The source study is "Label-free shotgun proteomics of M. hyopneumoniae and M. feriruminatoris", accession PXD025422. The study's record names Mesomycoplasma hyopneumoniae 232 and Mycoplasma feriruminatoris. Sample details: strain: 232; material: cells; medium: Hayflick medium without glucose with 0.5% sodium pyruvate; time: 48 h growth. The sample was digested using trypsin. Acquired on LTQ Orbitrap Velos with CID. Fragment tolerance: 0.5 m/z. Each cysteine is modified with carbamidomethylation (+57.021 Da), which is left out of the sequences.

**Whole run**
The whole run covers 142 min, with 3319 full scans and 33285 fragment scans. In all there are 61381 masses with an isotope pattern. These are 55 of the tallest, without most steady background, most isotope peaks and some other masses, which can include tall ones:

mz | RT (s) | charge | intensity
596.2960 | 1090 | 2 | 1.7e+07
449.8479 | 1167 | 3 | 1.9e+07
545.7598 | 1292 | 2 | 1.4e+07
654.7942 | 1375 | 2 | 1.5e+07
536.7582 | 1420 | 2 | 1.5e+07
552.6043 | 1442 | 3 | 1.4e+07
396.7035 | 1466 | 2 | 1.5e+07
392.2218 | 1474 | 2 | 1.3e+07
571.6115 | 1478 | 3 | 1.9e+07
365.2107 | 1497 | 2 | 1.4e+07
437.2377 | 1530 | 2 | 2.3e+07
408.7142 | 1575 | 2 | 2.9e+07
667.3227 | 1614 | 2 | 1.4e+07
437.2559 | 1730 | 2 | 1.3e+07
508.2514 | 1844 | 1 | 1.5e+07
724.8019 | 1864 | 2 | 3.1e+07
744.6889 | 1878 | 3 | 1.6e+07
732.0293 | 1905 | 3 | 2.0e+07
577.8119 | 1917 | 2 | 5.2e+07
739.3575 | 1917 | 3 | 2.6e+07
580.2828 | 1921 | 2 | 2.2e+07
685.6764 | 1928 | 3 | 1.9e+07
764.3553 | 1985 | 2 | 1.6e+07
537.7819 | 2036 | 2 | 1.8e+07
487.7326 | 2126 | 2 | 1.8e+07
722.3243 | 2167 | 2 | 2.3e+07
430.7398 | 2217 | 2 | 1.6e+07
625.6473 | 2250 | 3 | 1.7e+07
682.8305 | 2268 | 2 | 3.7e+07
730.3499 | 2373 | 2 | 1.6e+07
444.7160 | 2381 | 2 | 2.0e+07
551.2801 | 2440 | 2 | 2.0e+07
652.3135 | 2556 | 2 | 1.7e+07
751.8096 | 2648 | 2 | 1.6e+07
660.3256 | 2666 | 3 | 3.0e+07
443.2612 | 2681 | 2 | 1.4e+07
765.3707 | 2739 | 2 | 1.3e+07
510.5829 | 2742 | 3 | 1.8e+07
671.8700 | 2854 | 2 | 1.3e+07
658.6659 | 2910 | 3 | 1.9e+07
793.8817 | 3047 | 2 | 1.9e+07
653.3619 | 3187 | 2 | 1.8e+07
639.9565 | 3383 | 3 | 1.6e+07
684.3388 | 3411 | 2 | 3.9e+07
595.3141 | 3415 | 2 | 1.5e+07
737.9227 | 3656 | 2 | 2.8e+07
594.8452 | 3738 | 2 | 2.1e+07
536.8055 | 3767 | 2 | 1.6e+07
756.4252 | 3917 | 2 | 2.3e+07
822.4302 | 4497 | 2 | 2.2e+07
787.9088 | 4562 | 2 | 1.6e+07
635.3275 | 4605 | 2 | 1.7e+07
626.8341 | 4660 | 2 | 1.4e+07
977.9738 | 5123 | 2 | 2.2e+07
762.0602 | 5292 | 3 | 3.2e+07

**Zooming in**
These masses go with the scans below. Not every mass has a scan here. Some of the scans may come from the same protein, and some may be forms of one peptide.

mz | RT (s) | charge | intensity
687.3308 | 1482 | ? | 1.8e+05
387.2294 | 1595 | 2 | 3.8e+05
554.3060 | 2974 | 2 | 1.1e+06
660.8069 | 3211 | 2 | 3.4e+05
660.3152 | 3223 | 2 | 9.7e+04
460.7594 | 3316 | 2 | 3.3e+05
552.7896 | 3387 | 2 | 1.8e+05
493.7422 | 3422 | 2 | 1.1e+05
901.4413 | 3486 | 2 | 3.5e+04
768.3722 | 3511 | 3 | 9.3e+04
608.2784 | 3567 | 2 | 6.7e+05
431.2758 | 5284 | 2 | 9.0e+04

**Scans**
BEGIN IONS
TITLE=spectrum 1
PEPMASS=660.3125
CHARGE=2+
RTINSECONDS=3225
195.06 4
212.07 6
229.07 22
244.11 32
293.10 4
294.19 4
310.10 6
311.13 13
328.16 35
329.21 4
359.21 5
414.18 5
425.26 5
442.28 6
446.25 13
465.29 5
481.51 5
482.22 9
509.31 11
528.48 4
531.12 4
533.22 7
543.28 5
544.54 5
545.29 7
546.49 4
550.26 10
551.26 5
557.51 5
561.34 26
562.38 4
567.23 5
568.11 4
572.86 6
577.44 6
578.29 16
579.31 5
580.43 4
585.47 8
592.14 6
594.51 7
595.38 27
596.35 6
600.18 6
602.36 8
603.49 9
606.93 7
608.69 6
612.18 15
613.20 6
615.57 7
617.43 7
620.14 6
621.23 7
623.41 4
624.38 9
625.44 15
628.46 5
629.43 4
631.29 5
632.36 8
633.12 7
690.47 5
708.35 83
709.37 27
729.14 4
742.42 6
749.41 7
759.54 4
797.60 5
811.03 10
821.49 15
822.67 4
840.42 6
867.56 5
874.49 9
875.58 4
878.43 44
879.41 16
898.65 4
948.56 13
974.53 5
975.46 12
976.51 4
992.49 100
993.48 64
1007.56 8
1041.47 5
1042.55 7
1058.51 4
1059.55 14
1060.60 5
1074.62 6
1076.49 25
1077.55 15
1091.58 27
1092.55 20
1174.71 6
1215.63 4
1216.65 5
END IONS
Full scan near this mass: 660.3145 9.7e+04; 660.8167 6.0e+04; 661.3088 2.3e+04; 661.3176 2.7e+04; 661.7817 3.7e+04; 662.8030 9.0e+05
Candidate sequences:
1. NNVNGIFDSDPK 99%
From: Uridylate kinase (pyrH, Q600A4, Mesomycoplasma hyopneumoniae)
Fragment matches: 244.11 y2 +PK, 359.21 y3 +D, 446.25 y4 +S, 561.34 y5 +D, 708.35 y6 +F, 821.49 y7 +I, 878.43 y8 +G, 992.49 y9 +N, 1091.58 y10 +V, 603.49 y11++ +N, 229.07 b2 +NN, 328.16 b3 +V, 442.28 b4 +N, 759.54 b7 +GIF, 874.49 b8 +D, 1076.49 b10 +SD, 543.28 y5-H2O, 974.53 y9-H2O, 975.46 y9-NH3, 1074.62 y10-NH3, 212.07 b2-NH3, 310.10 b3-H2O, 311.13 b3-NH3, 425.26 b4-NH3, 482.22 b5-NH3, 595.38 b6-NH3, 742.42 b7-NH3, 1058.51 b10-H2O, 1059.55 b10-NH3, 414.18 a4, 562.38 y5 isotope, 596.35 b6-NH3 isotope, 709.37 y6 isotope, 822.67 y7 isotope, 875.58 b8 isotope, 879.41 y8 isotope, 976.51 y9-NH3 isotope, 993.48 y9 isotope, 1060.60 b10-NH3 isotope, 1077.55 b10 isotope, 1092.55 y10 isotope

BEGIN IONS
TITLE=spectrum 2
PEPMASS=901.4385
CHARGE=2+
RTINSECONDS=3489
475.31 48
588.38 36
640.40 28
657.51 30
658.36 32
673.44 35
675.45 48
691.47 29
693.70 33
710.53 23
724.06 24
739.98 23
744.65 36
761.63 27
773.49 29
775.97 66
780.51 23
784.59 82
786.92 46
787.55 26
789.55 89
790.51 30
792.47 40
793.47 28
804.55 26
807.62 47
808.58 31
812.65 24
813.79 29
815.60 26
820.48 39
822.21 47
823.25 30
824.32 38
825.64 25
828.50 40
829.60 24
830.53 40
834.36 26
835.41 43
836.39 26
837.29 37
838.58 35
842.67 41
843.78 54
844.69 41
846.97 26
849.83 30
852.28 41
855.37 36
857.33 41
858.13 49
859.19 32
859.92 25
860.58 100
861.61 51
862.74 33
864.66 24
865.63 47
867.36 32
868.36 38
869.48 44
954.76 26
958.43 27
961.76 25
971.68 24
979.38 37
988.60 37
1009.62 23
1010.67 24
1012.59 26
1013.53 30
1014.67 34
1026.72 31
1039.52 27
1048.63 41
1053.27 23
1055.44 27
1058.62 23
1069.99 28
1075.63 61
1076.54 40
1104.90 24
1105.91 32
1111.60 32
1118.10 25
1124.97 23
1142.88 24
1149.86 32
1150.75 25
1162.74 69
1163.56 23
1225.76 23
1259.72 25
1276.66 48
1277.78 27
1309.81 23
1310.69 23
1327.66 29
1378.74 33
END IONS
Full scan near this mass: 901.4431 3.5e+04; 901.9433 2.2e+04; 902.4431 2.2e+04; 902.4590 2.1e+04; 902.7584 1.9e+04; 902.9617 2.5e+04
Candidate sequences:
1. SFYQNSSQANSINLTK 99%
From: ABC transporter ATP binding protein (mglA, Q600Y4, Mesomycoplasma hyopneumoniae)
Fragment matches: 475.31 y4, 588.38 y5 +I, 675.45 y6 +S, 789.55 y7 +N, 860.58 y8 +A, 988.60 y9 +Q, 1075.63 y10 +S, 1162.74 y11 +S, 1276.66 y12 +N, 784.59 y14++ +YQ, 858.13 y15++ +F, 640.40 b5, 1013.53 b9, 1327.66 b12 +NSI, 1058.62 y10-NH3, 1259.72 y12-NH3, 790.51 y7 isotope, 861.61 y8 isotope, 1076.54 y10 isotope, 1163.56 y11 isotope, 1277.78 y12 isotope

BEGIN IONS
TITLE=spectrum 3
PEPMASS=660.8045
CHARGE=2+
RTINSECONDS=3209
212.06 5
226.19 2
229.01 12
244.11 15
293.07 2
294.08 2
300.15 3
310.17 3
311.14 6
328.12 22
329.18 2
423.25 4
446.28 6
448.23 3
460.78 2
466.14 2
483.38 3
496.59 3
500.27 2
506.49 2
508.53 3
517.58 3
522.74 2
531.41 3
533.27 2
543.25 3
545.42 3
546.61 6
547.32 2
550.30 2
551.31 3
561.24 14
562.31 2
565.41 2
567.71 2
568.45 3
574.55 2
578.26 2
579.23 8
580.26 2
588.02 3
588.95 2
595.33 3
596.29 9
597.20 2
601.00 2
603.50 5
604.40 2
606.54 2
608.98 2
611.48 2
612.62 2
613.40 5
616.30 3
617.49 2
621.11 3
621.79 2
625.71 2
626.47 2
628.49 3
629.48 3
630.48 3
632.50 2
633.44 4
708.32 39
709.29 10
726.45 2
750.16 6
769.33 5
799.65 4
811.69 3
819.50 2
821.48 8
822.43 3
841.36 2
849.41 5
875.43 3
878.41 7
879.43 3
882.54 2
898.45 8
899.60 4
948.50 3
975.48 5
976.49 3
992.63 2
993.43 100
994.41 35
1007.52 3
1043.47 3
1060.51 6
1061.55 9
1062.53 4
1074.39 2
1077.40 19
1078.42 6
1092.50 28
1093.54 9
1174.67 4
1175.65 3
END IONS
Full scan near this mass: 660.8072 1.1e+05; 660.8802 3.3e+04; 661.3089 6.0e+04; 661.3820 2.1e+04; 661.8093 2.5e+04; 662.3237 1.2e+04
Relative to scan 1, this peptide measures about 0.98 Da heavier. Recurring here: that scan's b2, b3, y2, y4, y5, y6, y7 and y8.
Candidate sequences:
1. NNVN[Deamidated]GIFDSDPK 98%
From: Uridylate kinase (pyrH, Q600A4, Mesomycoplasma hyopneumoniae)
Fragment matches: 244.11 y2 +PK, 446.28 y4 +SD, 561.24 y5 +D, 708.32 y6 +F, 821.48 y7 +I, 878.41 y8 +G, 993.43 y9 +N[Deamidated], 1092.50 y10 +V, 229.01 b2 +NN, 328.12 b3 +V, 500.27 b5 +N[Deamidated]G, 875.43 b8 +IFD, 1077.40 b10 +SD, 543.25 y5-H2O, 975.48 y9-H2O, 212.06 b2-NH3, 310.17 b3-H2O, 311.14 b3-NH3, 596.29 b6-NH3, 300.15 a3, 562.31 y5 isotope, 597.20 b6-NH3 isotope, 709.29 y6 isotope, 822.43 y7 isotope, 879.43 y8 isotope, 994.41 y9 isotope, 1078.42 b10 isotope, 1093.54 y10 isotope

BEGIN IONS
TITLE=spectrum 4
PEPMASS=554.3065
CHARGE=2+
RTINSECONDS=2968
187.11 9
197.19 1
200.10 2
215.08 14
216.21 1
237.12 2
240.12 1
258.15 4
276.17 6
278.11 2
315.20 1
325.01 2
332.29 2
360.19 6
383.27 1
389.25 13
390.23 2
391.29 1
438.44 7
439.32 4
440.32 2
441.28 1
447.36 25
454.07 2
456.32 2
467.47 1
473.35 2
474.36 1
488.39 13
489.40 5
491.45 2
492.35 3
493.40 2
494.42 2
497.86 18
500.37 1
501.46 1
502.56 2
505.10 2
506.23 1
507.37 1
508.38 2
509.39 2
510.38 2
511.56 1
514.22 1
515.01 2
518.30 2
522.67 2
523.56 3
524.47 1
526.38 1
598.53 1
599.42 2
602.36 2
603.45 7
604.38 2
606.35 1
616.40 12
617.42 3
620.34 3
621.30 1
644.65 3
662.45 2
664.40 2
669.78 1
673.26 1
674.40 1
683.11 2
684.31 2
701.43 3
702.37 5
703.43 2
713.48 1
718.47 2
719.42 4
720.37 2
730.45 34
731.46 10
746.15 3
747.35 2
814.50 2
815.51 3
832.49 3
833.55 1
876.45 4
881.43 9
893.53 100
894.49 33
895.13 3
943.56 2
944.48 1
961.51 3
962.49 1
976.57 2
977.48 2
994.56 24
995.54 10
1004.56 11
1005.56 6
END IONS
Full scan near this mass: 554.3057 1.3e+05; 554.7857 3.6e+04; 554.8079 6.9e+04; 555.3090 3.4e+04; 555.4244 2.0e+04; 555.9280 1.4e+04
Candidate sequences:
1. ITYNQVIEK 99%
From: Uridylate kinase (pyrH, Q600A4, Mesomycoplasma hyopneumoniae)
Fragment matches: 276.17 y2 +EK, 389.25 y3 +I, 488.39 y4 +V, 616.40 y5 +Q, 730.45 y6 +N, 893.53 y7 +Y, 447.36 y7++, 994.56 y8 +T, 497.86 y8++, 215.08 b2 +IT, 492.35 b4 +YN, 620.34 b5 +Q, 719.42 b6 +V, 832.49 b7 +I, 961.51 b8 +E, 258.15 y2-H2O, 876.45 y7-NH3, 976.57 y8-H2O, 360.19 b3-H2O, 603.45 b5-NH3, 701.43 b6-H2O, 702.37 b6-NH3, 814.50 b7-H2O, 815.51 b7-NH3, 943.56 b8-H2O, 187.11 a2, 390.23 y3 isotope, 489.40 y4 isotope, 604.38 b5-NH3 isotope, 617.42 y5 isotope, 621.30 b5 isotope, 703.43 b6-NH3 isotope, 720.37 b6 isotope, 731.46 y6 isotope, 833.55 b7 isotope, 894.49 y7 isotope, 962.49 b8 isotope, 995.54 y8 isotope

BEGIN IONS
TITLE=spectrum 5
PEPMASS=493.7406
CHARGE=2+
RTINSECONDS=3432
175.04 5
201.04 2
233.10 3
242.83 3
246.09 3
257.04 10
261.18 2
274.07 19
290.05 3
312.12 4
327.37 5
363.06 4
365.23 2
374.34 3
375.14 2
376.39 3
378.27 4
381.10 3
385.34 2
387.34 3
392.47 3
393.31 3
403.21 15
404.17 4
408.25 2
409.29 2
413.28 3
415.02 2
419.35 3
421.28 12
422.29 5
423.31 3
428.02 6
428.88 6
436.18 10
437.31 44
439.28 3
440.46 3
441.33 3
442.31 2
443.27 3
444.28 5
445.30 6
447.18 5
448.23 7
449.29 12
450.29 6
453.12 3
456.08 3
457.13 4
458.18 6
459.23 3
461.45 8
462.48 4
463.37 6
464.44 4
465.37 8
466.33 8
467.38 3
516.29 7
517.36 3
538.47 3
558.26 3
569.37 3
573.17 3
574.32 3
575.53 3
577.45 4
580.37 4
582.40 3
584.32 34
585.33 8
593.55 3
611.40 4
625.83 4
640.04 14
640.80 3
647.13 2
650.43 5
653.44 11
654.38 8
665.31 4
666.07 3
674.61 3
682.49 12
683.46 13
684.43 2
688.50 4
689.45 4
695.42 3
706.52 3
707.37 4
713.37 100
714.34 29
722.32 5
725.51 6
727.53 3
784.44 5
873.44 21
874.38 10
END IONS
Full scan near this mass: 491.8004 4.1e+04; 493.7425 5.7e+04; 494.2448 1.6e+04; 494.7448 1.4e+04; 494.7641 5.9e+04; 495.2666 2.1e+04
Candidate sequences:
1. ICEYFVR 99%
From: Uridylate kinase (pyrH, Q600A4, Mesomycoplasma hyopneumoniae)
Fragment matches: 175.04 y1 +R, 421.28 y3 +FV, 584.32 y4 +Y, 713.37 y5 +E, 873.44 y6 +C, 437.31 y6++, 403.21 b3 +ICE, 246.09 a2, 274.07 b2 or y2, 422.29 y3 isotope, 585.33 y4 isotope, 714.34 y5 isotope, 874.38 y6 isotope

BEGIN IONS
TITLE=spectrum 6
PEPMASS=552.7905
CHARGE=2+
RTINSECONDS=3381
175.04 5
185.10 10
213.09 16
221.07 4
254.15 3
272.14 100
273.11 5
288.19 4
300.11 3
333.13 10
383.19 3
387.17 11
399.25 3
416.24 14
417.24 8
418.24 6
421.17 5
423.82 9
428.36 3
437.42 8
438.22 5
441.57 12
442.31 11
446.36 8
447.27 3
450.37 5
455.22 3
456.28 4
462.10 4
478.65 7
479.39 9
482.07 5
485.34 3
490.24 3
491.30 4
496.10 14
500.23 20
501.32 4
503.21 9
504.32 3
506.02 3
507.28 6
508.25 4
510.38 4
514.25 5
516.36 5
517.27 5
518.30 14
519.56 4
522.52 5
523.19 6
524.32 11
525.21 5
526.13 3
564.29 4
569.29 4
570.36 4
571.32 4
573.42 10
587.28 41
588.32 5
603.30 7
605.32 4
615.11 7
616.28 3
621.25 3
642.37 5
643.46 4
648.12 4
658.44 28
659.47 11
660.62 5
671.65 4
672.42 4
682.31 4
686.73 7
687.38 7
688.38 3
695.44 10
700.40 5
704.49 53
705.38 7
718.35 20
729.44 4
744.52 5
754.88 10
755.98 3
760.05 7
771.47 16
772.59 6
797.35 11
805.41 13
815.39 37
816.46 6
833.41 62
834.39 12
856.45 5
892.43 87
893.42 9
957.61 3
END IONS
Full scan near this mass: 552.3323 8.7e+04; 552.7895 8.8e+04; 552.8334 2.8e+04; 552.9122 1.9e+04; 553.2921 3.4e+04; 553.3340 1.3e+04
Candidate sequences:
1. VLSSMSLDPR 99%
From: Uridylate kinase (pyrH, Q600A4, Mesomycoplasma hyopneumoniae)
Fragment matches: 175.04 y1 +R, 500.23 y4 +LDP, 587.28 y5 +S, 805.41 y7 +SM, 892.43 y8 +S, 503.21 y9++ +L, 213.09 b2 +VL, 300.11 b3 +S, 518.30 b5 +SM, 605.32 b6 +S, 833.41 b8 +LD, 254.15 y2-H2O, 569.29 y5-H2O, 815.39 b8-H2O, 185.10 a2, 272.14 y2 or a3, 387.17 y3 or b4, 718.35 y6 or b7, 501.32 y4 isotope, 588.32 y5 isotope, 816.46 b8-H2O isotope, 834.39 b8 isotope, 893.42 y8 isotope

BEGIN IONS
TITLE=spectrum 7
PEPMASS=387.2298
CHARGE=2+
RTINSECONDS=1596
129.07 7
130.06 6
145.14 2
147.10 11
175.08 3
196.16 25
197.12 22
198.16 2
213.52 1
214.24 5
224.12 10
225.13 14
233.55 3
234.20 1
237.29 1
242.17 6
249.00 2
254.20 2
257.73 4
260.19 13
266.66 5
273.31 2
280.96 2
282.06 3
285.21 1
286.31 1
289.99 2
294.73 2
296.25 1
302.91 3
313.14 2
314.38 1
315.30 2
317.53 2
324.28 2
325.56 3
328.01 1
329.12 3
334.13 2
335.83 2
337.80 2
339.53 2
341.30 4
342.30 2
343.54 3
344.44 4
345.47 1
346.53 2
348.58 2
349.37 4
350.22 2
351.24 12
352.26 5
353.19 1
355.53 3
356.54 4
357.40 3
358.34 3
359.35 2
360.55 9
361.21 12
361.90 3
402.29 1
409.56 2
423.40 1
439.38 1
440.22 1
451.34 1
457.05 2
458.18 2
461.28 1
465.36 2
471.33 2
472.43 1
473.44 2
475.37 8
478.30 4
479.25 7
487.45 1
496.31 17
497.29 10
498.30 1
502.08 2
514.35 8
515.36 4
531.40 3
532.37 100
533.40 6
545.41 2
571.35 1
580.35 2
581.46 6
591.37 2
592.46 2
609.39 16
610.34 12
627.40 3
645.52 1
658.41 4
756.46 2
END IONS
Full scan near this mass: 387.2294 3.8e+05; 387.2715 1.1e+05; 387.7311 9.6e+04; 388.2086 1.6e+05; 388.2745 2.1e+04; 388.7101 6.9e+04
Candidate sequences:
1. QIGSQLK 80%
From: Uridylate kinase (pyrH, Q600A4, Mesomycoplasma hyopneumoniae), if the peptide is right
Fragment matches: 147.10 y1 +K, 260.19 y2 +L, 475.37 y4 +SQ, 532.37 y5 +G, 266.66 y5++, 242.17 b2 +QI, 224.12 b2-H2O, 225.13 b2-NH3, 496.31 b5-H2O, 609.39 b6-H2O, 214.24 a2, 533.40 y5 isotope

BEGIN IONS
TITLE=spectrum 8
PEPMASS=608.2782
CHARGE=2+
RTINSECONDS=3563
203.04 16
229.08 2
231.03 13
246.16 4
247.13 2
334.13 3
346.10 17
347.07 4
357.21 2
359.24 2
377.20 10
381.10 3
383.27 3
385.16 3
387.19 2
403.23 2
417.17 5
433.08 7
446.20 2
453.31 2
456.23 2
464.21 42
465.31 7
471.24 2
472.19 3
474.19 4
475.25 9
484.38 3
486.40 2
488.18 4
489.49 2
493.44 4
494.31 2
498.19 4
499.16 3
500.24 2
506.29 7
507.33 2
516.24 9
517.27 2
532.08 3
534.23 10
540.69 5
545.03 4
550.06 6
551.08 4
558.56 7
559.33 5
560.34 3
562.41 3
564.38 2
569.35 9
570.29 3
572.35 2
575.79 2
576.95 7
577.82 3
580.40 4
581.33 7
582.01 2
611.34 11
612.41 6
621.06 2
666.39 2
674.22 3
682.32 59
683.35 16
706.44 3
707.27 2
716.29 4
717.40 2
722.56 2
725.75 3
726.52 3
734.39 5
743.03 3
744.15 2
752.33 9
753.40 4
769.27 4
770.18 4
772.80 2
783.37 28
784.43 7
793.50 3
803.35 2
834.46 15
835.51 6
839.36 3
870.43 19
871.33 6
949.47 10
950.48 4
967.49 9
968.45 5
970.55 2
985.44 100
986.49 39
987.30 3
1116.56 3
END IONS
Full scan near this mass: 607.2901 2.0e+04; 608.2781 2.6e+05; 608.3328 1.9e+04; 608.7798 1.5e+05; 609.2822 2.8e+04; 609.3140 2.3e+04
Candidate sequences:
1. VMDSTAFSMAR 99%
From: Uridylate kinase (pyrH, Q600A4, Mesomycoplasma hyopneumoniae)
Fragment matches: 246.16 y2 +AR, 377.20 y3 +M, 464.21 y4 +S, 611.34 y5 +F, 682.32 y6 +A, 783.37 y7 +T, 870.43 y8 +S, 985.44 y9 +D, 1116.56 y10 +M, 231.03 b2 +VM, 346.10 b3 +D, 433.08 b4 +S, 534.23 b5 +T, 752.33 b7 +AF, 839.36 b8 +S, 970.55 b9 +M, 229.08 y2-NH3, 359.24 y3-H2O, 446.20 y4-H2O, 967.49 y9-H2O, 516.24 b5-H2O, 734.39 b7-H2O, 203.04 a2, 465.31 y4 isotope, 517.27 b5-H2O isotope, 683.35 y6 isotope, 753.40 b7 isotope, 784.43 y7 isotope, 871.33 y8 isotope, 986.49 y9 isotope

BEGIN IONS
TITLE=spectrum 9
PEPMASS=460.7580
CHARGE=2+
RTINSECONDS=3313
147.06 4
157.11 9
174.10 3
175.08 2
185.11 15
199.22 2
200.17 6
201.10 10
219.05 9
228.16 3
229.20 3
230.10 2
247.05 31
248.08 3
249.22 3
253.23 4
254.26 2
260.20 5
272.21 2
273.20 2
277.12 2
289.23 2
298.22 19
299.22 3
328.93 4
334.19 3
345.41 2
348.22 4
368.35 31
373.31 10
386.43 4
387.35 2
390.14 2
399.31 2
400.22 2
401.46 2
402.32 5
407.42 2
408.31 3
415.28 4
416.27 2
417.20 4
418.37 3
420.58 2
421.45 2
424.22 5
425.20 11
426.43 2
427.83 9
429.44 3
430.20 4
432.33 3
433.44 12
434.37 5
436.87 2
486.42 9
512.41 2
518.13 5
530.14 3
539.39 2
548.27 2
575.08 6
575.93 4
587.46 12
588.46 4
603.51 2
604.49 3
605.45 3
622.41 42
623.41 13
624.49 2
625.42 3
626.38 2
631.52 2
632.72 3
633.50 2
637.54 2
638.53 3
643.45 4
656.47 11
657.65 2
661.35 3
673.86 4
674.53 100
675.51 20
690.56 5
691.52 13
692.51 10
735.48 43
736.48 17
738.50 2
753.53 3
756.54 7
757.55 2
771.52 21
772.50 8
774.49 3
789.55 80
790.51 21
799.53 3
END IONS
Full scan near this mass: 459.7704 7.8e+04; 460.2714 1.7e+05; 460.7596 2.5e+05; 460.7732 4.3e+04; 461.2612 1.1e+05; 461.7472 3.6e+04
Candidate sequences:
1. MDSTILIK 99%
From: Uridylate kinase (pyrH, Q600A4, Mesomycoplasma hyopneumoniae)
Fragment matches: 147.06 y1 +K, 260.20 y2 +I, 373.31 y3 +L, 486.42 y4 +I, 587.46 y5 +T, 674.53 y6 +S, 789.55 y7 +D, 247.05 b2 +MD, 334.19 b3 +S, 548.27 b5 +TI, 661.35 b6 +L, 774.49 b7 +I, 656.47 y6-H2O, 771.52 y7-H2O, 417.20 b4-H2O, 643.45 b6-H2O, 756.54 b7-H2O, 219.05 a2, 588.46 y5 isotope, 657.65 y6-H2O isotope, 675.51 y6 isotope, 757.55 b7-H2O isotope, 790.51 y7 isotope

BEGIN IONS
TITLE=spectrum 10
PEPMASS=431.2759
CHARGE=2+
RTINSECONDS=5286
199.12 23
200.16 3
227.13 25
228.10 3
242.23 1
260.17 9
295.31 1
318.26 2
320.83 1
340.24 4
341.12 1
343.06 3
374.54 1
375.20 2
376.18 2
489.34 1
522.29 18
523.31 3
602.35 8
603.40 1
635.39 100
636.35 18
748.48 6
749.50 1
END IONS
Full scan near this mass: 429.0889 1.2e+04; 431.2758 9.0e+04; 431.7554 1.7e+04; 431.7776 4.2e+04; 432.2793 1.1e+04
Candidate sequences:
1. LLIFDIK 99%
From: Uridylate kinase (pyrH, Q600A4, Mesomycoplasma hyopneumoniae)
Fragment matches: 260.17 y2 +IK, 375.20 y3 +D, 522.29 y4 +F, 635.39 y5 +I, 318.26 y5++, 748.48 y6 +L, 227.13 b2 +LL, 340.24 b3 +I, 602.35 b5 +FD, 199.12 a2, 523.31 y4 isotope, 603.40 b5 isotope, 636.35 y5 isotope, 749.50 y6 isotope

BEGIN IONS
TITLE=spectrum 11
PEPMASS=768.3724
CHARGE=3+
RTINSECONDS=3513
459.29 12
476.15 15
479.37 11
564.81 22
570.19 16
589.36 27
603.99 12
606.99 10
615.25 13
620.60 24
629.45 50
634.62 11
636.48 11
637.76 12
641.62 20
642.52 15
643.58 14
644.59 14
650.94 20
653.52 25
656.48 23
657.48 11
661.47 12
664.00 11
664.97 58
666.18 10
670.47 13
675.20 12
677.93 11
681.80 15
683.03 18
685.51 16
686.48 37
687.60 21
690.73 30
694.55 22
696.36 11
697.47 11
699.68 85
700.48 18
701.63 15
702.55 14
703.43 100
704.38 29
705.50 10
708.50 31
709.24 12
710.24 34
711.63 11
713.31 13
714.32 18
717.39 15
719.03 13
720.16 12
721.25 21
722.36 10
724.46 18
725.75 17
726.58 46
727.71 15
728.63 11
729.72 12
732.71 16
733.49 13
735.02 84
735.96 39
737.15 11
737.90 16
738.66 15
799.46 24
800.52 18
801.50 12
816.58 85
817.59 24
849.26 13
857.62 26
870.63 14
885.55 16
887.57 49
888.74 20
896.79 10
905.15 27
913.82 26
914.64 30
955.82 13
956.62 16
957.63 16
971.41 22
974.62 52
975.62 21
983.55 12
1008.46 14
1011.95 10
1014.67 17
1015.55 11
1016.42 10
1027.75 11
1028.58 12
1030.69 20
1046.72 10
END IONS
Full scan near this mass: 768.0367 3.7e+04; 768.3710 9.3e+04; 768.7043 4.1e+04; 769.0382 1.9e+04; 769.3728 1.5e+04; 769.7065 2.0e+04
Candidate sequences:
1. YVENHEIENEASAININSQK as its M+1 isotope 99%
From: ABC transporter ATP binding protein (mglA, Q600Y4, Mesomycoplasma hyopneumoniae)
Fragment matches: 589.36 y5, 703.43 y6 +N, 816.58 y7 +I, 887.57 y8 +A, 974.62 y9 +S, 885.55 b7, 629.45 b10++ +ENE, 664.97 b11++ +A, 708.50 b12++ +S, 857.62 b15++ +AIN, 735.02 b13-H2O++, 704.38 y6 isotope, 817.59 y7 isotope, 888.74 y8 isotope, 975.62 y9 isotope

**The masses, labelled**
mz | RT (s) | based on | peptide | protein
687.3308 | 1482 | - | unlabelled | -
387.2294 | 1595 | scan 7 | QIGSQLK (uncertain) | pyrH, if the peptide is right
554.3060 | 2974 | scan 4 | ITYNQVIEK | pyrH
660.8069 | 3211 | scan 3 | NNVN[Deamidated]GIFDSDPK | pyrH
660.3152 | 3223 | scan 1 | NNVNGIFDSDPK | pyrH
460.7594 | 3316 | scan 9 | MDSTILIK | pyrH
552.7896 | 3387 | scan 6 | VLSSMSLDPR | pyrH
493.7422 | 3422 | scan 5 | ICEYFVR | pyrH
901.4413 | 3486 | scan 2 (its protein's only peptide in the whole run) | SFYQNSSQANSINLTK | mglA (rests on one peptide)
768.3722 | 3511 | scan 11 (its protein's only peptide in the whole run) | YVENHEIENEASAININSQK as its M+1 isotope | mglA (rests on one peptide)
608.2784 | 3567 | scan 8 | VMDSTAFSMAR | pyrH
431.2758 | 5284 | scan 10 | LLIFDIK | pyrH

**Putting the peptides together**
- Scans 1, 3, 4, 5, 6, 8, 9 and 10: 7 peptides of Uridylate kinase (pyrH, Q600A4, Mesomycoplasma hyopneumoniae). These scans cover residues 1-8, 98-114, 161-172, 183-191, 195-205 and 211-217 of its 236 residues. Scan 7 may belong here too.
- Scans 2 and 11: 2 peptides of ABC transporter ATP binding protein (mglA, Q600Y4, Mesomycoplasma hyopneumoniae). These scans cover residues 101-120 and 489-504 of its 760 residues.